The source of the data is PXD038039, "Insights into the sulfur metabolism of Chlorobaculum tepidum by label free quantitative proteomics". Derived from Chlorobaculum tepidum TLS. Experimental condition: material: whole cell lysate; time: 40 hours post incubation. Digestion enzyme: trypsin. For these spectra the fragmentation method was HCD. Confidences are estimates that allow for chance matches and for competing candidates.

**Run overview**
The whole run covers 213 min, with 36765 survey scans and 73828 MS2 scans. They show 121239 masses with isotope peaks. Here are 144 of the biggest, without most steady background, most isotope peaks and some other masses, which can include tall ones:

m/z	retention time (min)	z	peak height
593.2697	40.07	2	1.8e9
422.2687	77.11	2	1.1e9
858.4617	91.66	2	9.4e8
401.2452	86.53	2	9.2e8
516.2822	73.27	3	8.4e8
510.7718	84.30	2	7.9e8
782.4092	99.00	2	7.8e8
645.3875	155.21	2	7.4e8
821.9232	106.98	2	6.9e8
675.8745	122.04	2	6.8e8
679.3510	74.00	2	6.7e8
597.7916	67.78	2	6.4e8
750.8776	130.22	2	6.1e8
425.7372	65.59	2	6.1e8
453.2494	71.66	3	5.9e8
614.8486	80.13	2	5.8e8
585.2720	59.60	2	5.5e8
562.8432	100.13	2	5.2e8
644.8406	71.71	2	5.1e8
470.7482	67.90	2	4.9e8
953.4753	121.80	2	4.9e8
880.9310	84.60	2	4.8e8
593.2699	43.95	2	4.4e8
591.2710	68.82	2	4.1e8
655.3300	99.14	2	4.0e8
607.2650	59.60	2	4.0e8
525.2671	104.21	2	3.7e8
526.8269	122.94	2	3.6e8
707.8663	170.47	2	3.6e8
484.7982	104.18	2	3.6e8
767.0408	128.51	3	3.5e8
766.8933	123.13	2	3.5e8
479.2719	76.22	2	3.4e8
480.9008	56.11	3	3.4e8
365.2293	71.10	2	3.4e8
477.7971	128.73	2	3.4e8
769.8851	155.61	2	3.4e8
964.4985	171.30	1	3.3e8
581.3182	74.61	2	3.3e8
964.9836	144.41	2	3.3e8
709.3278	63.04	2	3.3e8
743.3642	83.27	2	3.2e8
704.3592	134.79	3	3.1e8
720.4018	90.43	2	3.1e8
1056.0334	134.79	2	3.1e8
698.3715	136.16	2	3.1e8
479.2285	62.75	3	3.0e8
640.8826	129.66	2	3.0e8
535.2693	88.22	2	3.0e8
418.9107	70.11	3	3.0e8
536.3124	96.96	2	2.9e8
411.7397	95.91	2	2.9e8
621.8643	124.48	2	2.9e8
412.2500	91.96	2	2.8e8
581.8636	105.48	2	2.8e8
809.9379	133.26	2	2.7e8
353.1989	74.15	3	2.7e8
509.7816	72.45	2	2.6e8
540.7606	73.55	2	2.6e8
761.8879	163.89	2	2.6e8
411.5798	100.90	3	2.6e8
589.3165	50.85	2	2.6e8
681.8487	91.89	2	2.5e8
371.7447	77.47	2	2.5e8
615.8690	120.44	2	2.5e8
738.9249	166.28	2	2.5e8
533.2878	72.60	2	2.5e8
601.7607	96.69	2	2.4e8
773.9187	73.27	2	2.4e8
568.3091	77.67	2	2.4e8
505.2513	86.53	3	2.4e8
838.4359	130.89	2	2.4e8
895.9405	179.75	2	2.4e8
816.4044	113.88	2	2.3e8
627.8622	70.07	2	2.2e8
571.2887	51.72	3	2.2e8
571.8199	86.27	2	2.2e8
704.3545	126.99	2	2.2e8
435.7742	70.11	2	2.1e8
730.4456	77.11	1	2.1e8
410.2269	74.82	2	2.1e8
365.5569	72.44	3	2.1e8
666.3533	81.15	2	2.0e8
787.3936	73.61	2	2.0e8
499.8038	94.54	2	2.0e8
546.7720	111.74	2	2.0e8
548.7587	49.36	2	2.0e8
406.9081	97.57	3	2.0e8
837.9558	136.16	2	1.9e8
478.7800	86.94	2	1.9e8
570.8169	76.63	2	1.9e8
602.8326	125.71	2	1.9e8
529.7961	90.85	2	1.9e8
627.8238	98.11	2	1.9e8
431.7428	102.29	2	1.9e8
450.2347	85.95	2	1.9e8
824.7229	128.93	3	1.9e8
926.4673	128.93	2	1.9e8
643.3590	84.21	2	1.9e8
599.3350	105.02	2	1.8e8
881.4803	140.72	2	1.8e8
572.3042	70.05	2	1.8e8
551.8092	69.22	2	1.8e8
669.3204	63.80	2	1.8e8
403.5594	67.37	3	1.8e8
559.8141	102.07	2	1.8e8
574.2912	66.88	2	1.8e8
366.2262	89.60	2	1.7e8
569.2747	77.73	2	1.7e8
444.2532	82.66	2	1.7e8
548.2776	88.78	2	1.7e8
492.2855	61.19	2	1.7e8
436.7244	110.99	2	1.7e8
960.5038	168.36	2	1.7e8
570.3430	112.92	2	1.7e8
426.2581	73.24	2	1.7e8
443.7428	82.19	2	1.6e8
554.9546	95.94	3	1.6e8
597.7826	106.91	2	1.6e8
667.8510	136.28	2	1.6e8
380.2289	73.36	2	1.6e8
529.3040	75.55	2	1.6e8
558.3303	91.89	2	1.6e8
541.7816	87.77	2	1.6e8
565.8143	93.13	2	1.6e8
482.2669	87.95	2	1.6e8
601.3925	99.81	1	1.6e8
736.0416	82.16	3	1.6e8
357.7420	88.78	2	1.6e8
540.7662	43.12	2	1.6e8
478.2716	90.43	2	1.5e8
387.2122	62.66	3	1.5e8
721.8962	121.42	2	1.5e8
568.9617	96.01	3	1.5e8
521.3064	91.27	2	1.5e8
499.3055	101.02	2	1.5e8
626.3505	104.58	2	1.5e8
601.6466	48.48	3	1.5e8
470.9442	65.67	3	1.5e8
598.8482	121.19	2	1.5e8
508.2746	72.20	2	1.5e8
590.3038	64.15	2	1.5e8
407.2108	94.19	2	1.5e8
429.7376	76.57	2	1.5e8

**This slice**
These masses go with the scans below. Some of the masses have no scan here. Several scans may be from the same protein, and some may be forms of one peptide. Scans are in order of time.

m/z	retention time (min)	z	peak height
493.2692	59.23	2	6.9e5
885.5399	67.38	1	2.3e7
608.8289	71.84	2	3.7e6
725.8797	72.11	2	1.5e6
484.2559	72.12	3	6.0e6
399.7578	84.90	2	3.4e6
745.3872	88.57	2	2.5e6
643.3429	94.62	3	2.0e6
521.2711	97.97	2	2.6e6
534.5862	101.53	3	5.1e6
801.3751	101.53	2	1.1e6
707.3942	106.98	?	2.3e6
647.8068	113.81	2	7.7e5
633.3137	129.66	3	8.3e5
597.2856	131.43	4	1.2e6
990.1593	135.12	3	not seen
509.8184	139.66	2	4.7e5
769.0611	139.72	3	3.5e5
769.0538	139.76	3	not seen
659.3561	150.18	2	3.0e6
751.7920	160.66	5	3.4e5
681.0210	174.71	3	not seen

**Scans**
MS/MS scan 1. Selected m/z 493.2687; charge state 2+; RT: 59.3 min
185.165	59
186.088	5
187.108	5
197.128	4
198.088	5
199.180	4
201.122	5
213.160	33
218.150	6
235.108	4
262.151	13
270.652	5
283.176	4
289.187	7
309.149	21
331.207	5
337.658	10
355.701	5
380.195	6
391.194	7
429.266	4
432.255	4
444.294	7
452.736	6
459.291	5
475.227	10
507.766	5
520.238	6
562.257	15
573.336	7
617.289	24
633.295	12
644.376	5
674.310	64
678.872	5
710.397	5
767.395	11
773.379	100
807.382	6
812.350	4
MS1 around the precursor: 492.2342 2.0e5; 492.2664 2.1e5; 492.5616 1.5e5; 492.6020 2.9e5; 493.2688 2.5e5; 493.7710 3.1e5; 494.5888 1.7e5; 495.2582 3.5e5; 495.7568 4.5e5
Annotation:
185.17 a2
213.16 b2
262.15 y2
309.15 y5²⁺
337.66 y6²⁺
391.19 y3
520.24 y4
617.29 y5
674.31 y6
773.38 y7
Leading candidate: LVVGPEESR (secure, 99%)

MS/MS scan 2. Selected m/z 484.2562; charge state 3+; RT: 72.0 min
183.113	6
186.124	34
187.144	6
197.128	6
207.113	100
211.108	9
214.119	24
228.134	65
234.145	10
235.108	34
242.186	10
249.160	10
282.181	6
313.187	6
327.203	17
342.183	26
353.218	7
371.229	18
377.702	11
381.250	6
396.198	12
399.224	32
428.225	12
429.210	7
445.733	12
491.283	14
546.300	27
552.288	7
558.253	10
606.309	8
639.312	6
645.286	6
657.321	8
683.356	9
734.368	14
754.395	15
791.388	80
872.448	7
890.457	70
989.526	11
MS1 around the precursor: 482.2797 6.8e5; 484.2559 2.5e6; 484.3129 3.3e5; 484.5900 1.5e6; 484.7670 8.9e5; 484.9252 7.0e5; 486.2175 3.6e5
Annotation:
186.12 int. NV-CO
207.11 a2
214.12 int. NV
228.13 int. LN
234.15 y2
235.11 b2
313.19 int. NVV
327.20 int. LNV
396.20 y8²⁺
445.73 y9²⁺
491.28 y4
552.29 y11²⁺
606.31 y5
734.37 y7
791.39 y8
872.45 y9-H2O
890.46 y9
989.53 y10
Leading candidate: AYLNVVGGADKESK (secure, 99%)

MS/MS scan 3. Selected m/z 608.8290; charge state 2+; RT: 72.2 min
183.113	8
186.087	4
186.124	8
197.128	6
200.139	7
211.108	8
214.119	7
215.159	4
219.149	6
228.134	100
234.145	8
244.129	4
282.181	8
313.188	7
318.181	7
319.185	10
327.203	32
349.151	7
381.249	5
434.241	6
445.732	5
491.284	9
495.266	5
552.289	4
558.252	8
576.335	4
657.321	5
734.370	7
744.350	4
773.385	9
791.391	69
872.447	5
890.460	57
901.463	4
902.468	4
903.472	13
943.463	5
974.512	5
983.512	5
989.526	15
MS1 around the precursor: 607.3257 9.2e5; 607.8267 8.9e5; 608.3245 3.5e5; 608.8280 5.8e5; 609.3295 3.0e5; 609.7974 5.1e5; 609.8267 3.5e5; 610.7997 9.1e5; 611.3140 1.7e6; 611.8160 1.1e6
Relative to scan 2, the neutral mass is about 234.10 Da lighter. The peaks in common include that scan's y2, y4, y7, y8, y9, y9²⁺, y10 and y11²⁺.
Annotation:
186.09 int. GGA
186.12 int. NV-CO
200.14 a2
211.11 b2-NH3
214.12 int. NV
228.13 b2
234.15 y2
244.13 int. DK
313.19 int. NVV
327.20 b3
445.73 y9²⁺
491.28 y4
495.27 y10²⁺
552.29 y11²⁺
734.37 y7
773.39 y8-H2O
791.39 y8
872.45 y9-H2O
890.46 y9
983.51 b10
989.53 y10
Leading candidate: LNVVGGADKESK (secure, 99%)

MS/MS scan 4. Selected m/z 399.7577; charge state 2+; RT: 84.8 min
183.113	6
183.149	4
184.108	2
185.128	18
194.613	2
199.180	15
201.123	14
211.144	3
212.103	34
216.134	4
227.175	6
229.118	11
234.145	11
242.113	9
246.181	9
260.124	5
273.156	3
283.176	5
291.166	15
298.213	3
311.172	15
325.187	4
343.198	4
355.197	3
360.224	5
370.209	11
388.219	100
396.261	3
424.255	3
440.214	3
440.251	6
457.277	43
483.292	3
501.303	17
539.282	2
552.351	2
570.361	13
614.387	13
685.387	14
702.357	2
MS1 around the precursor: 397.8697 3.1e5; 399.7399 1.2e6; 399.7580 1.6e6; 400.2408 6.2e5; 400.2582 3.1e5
Annotation:
183.15 int. LP-CO
185.13 b2
194.61 y4²⁺
199.18 int. LI-CO
211.14 int. LP
216.13 y2-H2O
227.18 int. LI
234.15 y2
242.11 int. PGS
273.16 y3-H2O
291.17 y3
298.21 b3
355.20 int. LPGS
370.21 y4-H2O
388.22 y4
483.29 y5-H2O
501.30 y5
614.39 y6
Leading candidate: ALILPGSK (secure, 99%)
Further peaks fit a co-eluting peptide: IDLPNVK, 2+, precursor 399.74. Ions: b2 229.12, y2 246.18, y3 360.22, y4 457.28, y5 570.36, y6 685.39

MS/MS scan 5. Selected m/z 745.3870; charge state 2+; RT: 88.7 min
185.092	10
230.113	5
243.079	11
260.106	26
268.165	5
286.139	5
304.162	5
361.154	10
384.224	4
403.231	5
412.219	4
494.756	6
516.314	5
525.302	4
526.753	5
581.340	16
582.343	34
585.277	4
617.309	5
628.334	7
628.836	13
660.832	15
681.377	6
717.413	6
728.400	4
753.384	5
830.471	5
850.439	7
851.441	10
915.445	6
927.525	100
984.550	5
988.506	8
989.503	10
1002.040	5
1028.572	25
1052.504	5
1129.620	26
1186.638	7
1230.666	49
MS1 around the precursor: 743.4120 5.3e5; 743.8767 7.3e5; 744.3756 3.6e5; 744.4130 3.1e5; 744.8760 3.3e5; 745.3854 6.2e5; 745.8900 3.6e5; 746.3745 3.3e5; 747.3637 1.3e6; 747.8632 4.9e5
Annotation:
185.09 int. PS
230.11 int. QT
243.08 b2-NH3
260.11 b2
286.14 int. TPS
304.16 y2
361.15 b3
403.23 y3
412.22 int. PSNI
516.31 y4
525.30 int. PSNII
830.47 y7
927.53 y8
1028.57 y9
1129.62 y10
1230.67 y11
Leading candidate: MQTTTPSNIIVER (secure, 99%)

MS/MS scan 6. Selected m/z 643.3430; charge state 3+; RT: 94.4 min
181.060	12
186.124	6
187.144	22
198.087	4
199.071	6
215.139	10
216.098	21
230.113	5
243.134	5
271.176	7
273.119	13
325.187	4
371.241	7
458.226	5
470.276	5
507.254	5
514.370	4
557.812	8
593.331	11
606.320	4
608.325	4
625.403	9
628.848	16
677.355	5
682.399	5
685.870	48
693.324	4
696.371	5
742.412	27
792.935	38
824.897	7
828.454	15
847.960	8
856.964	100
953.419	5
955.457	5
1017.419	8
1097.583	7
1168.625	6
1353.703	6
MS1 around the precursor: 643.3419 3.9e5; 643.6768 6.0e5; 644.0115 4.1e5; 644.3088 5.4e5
Annotation: no assignments
Leading candidate: no reliable match

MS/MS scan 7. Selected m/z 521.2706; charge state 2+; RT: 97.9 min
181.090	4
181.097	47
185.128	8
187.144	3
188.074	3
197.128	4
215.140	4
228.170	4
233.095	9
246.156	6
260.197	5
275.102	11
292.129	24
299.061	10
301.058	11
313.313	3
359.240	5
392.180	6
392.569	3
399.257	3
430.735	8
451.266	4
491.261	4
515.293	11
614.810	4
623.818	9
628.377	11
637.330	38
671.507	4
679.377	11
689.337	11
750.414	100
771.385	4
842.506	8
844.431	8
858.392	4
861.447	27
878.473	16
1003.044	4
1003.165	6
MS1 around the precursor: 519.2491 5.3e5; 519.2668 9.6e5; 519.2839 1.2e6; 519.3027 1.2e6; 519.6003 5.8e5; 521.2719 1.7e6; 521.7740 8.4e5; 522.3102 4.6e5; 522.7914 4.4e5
Annotation:
246.16 y2
275.10 b2-NH3
292.13 b2
359.24 y3
392.18 int. LDY
430.74 y7-H2O²⁺
637.33 y5
750.41 y6
861.45 y7-NH3
878.47 y7
Leading candidate: YQLDYIRA (secure, 99%)

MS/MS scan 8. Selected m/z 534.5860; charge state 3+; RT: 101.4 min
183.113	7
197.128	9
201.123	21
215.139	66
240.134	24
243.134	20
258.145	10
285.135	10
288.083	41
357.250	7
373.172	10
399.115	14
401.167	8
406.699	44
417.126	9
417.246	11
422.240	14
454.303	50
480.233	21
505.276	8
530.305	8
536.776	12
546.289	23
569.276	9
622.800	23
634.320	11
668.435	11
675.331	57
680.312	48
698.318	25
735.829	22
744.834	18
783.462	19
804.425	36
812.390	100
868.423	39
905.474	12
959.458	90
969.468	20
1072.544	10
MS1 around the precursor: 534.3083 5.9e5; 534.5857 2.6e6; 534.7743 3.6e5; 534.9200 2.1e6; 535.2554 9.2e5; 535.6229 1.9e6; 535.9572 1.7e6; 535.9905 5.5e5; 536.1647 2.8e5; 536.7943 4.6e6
Annotation:
215.14 a2
243.13 b2
285.14 int. FH
288.08 int. DGD
401.17 int. DGDI
406.70 y6²⁺
417.13 int. EDGD
417.25 y3
480.23 y7²⁺
536.78 y8²⁺
546.29 y4
622.80 y10²⁺
675.33 y5
680.31 y11²⁺
735.83 y12-H2O²⁺
744.83 y12²⁺
812.39 y6
959.46 y7
1072.54 y8
Leading candidate: LEDGDIFHEEIER (secure, 99%)

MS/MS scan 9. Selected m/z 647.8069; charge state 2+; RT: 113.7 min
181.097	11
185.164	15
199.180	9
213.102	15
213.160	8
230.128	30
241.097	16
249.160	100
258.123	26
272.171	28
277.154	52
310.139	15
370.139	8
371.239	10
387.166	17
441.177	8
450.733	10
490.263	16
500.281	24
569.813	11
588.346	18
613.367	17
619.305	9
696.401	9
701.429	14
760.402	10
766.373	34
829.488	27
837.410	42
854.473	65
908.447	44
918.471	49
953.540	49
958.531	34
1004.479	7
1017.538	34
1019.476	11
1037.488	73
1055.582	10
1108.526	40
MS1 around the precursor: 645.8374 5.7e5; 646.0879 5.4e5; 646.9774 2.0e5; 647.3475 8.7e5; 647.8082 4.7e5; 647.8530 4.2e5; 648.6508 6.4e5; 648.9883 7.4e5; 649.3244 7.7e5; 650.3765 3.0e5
Annotation:
230.13 a2
258.12 b2
387.17 b3
490.26 y4
619.31 y5
766.37 y6
837.41 y7
908.45 y8
1019.48 y9-H2O
1037.49 y9
1108.53 y10
Leading candidate: WAEAAFESLDR (secure, 99%)
Further peaks fit a co-eluting peptide: YLVGTM[+15.9949]IEVPR, 2+, precursor 647.35. Ions: y2 272.17, b2 277.15, y3 371.24, y4 500.28, y5 613.37, y6 760.40, y8 918.47, y9 1017.54

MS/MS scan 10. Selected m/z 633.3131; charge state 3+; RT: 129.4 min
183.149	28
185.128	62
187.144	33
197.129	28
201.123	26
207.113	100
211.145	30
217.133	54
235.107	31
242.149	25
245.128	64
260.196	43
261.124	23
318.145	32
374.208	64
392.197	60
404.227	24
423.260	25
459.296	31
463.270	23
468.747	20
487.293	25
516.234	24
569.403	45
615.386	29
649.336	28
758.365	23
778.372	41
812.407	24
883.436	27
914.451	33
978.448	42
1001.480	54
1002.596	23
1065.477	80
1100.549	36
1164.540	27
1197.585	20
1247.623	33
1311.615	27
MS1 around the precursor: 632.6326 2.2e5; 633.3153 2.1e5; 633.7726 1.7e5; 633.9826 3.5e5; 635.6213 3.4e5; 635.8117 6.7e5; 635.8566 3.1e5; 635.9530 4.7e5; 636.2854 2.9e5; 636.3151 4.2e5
Annotation:
185.13 b2
242.15 b3
392.20 int. PFF
516.23 y4
758.37 y6
778.37 y13²⁺
914.45 y8-CH4SO
978.45 y8
1001.48 y9-CH4SO
1065.48 y9
1100.55 y10-CH4SO
1164.54 y10
1247.62 y11-CH4SO
1311.62 y11
Leading candidate: IAGTPFFVSGYEIHM[+15.9949]GR (secure, 99%)

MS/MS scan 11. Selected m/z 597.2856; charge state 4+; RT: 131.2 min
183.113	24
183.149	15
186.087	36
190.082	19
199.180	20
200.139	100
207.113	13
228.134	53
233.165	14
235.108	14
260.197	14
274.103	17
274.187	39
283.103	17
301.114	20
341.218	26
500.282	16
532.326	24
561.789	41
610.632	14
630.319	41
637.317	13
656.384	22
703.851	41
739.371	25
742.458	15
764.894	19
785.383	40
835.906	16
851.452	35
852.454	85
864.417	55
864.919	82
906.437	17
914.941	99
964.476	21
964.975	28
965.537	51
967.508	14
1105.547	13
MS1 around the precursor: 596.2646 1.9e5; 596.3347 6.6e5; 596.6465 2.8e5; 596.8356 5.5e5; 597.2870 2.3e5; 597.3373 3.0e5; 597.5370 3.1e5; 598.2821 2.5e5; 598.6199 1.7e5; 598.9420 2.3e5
Annotation:
274.10 b3
274.19 y2
301.11 int. DGQ
500.28 y4
561.79 y9²⁺
630.32 y10²⁺
656.38 y5
703.85 y11²⁺
785.38 y12²⁺
835.91 y13²⁺
864.42 y14²⁺
864.92 y14²⁺ isotope
914.94 y15²⁺
964.48 y16²⁺
964.98 y16²⁺ isotope
1105.55 y9-NH3
Leading candidate: SADGQVTGTYFHGFFDRPEVR (secure, 99%)

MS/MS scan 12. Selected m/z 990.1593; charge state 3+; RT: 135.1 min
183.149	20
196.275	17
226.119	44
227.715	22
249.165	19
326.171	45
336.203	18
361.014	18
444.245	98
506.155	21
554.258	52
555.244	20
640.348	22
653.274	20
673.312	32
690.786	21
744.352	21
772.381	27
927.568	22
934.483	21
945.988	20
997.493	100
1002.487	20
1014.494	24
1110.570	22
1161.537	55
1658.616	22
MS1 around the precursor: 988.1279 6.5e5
Annotation: no assignments
Leading candidate: no reliable match
Several fragments fit a peptide of similar m/z: TGGPPVPHAEAM[+15.9949]PLDELGALPQVNDPAEK, 3+, precursor 989.49. Ions: y4 444.25, y6 673.31, y7 772.38, y9 997.49, b11 1014.49, b12 1161.54

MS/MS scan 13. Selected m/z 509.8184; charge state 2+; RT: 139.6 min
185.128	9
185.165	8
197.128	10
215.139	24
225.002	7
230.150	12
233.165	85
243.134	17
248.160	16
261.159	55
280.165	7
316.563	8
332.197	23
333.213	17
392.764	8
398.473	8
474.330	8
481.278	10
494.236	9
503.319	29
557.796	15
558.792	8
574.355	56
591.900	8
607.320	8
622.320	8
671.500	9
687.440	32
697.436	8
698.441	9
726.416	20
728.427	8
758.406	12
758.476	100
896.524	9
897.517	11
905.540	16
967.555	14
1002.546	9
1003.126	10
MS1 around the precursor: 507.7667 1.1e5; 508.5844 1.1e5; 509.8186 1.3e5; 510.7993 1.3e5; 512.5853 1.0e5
Annotation:
185.13 int. AI
233.17 a2
261.16 b2
332.20 b3
333.21 y3
503.32 y5
574.36 y6
687.44 y7
758.48 y8
905.54 y9
Leading candidate: LFAIAGLSVK (secure, 99%)
Further peaks fit a co-eluting peptide: AVLEM[+15.9949]AGIHDILTK, 3+, precursor 509.61. Ions: y2 248.16, y4 474.33, y6 726.42, y8 896.52, y9 967.56

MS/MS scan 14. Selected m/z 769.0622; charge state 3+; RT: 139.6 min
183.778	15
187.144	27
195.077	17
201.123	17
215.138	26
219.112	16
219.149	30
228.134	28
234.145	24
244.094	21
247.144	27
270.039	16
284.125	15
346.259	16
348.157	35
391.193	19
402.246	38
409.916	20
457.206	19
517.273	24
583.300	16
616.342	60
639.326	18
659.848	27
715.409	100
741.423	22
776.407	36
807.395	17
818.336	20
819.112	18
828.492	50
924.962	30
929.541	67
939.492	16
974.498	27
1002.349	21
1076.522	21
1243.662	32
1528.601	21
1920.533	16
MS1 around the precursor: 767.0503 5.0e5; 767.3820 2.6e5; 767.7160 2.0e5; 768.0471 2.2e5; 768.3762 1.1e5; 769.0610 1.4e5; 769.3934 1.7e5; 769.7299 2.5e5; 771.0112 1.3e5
Annotation:
187.14 int. TL-CO
201.12 b2
215.14 int. TL
228.13 int. QV
244.09 int. NE
348.16 b3
402.25 y3
517.27 y4
616.34 y5
715.41 y6
818.34 b9-H2O
828.49 y7
929.54 y8
1243.66 y11
Leading candidate: SLM[+15.9949]ETGGGSLLANETLVVDQVR (probable, 90%)

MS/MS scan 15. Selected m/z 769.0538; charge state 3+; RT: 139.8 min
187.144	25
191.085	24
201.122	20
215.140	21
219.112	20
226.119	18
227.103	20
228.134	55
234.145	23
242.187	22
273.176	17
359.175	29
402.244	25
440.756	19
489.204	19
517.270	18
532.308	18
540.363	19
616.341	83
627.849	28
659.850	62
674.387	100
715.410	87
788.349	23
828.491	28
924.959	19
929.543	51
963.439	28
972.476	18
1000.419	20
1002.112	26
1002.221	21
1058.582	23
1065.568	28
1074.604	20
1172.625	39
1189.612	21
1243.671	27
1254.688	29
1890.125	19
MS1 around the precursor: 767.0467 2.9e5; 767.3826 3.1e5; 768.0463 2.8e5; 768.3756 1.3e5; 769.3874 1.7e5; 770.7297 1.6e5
Same precursor as scan 14 and at about the same time. Shared peaks include scan 14's b2, y3, y4, y5, y6, y7, y8 and y11.
Annotation:
201.12 b2
402.24 y3
517.27 y4
616.34 y5
715.41 y6
828.49 y7
929.54 y8
1058.58 y9
1172.63 y10
1243.67 y11
Leading candidate: SLM[+15.9949]ETGGGSLLANETLVVDQVR (probable, 90%)

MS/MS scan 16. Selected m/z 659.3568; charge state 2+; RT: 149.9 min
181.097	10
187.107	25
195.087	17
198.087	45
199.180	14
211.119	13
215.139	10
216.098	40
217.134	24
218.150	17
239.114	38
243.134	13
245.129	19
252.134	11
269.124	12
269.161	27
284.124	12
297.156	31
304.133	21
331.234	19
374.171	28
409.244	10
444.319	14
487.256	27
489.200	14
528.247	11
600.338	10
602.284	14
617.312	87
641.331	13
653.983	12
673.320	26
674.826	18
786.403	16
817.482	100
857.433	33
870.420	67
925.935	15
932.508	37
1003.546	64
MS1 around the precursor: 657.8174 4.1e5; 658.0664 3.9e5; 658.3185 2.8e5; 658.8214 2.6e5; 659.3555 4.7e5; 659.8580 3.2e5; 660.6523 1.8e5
Annotation:
198.09 b3-H2O
216.10 b3
218.15 y2
284.12 int. ADP
297.16 b4-H2O
331.23 y3
374.17 int. PFE
409.24 y7²⁺
444.32 y4
487.26 int. PFEL
489.20 int. DPFE
600.34 int. PFELL
817.48 y7
932.51 y8
1003.55 y9
Leading candidate: GASVADPFELLAK (secure, 99%)

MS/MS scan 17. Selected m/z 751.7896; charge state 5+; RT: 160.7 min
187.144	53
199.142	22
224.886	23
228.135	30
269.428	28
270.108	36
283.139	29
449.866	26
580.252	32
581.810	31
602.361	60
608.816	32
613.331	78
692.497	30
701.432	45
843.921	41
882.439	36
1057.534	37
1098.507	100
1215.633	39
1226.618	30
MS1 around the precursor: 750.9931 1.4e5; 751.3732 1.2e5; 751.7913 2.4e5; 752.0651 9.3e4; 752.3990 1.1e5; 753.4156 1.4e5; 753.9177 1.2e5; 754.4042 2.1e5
Annotation: no assignments
Leading candidate: no peptide assigned

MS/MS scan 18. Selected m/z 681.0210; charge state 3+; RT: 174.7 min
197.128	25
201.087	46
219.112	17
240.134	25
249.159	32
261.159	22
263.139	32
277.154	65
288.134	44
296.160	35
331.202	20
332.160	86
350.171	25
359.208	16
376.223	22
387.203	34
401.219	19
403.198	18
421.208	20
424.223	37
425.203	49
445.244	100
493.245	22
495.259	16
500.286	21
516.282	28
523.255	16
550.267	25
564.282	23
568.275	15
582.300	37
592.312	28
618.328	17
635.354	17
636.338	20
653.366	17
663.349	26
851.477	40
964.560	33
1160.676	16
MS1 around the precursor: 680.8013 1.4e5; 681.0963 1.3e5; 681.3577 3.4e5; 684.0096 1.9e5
Annotation:
197.13 b2-CH4SO
582.30 y4
851.48 y7
964.56 y8
1160.68 y10
Leading candidate: M[+15.9949]LESM[+15.9949]TGVPVLGVIPYFR (uncertain, 60%)

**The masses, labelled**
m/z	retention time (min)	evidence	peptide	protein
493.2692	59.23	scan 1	LVVGPEESR	PPC domain-containing protein (Q8KEI2)
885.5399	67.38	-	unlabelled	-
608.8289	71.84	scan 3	LNVVGGADKESK	PPC domain-containing protein (Q8KEI2)
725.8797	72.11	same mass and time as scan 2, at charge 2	AYLNVVGGADKESK	PPC domain-containing protein (Q8KEI2)
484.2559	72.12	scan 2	AYLNVVGGADKESK	PPC domain-containing protein (Q8KEI2)
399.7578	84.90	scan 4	ALILPGSK	cobQ
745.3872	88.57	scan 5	MQTTTPSNIIVER	CBS domain protein (Q8KDK9)
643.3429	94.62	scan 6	unlabelled	-
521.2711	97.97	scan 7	YQLDYIRA	CBS domain protein (Q8KDK9)
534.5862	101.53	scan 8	LEDGDIFHEEIER	PPC domain-containing protein (Q8KEI2)
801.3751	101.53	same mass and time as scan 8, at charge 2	LEDGDIFHEEIER	PPC domain-containing protein (Q8KEI2)
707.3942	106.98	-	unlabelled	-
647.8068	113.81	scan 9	WAEAAFESLDR	cobQ
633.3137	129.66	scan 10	IAGTPFFVSGYEIHM[+15.9949]GR	cobQ
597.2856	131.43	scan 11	SADGQVTGTYFHGFFDRPEVR	cobQ
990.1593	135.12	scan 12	unlabelled	-
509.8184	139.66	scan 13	LFAIAGLSVK	cobQ
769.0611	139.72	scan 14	SLM[+15.9949]ETGGGSLLANETLVVDQVR	CBS domain protein (Q8KDK9)
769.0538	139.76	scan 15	SLM[+15.9949]ETGGGSLLANETLVVDQVR	CBS domain protein (Q8KDK9)
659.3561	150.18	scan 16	GASVADPFELLAK	cobQ
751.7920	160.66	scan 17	unlabelled	-
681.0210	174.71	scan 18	M[+15.9949]LESM[+15.9949]TGVPVLGVIPYFR (uncertain)	cobQ, if the peptide is right

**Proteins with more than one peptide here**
- Scans 1, 2, 3 and 8: 4 peptides of PPC domain-containing protein (CT0707, Q8KEI2). These scans cover residues 16-28 and 38-60 of its 147 residues.
- Scans 4, 9, 10, 11, 13 and 16: 6 peptides of Cobyric acid synthase (cobQ, Q8KDV6). These scans cover residues 110-120, 295-302, 382-398, 427-447, 463-475 and 486-495 of its 500 residues. Scan 18 may belong here too.
- Scans 5, 7, 14 and 15: 3 peptides of CBS domain protein (CT1038, Q8KDK9). These scans cover residues 1-13, 160-181 and 646-653 of its 653 residues.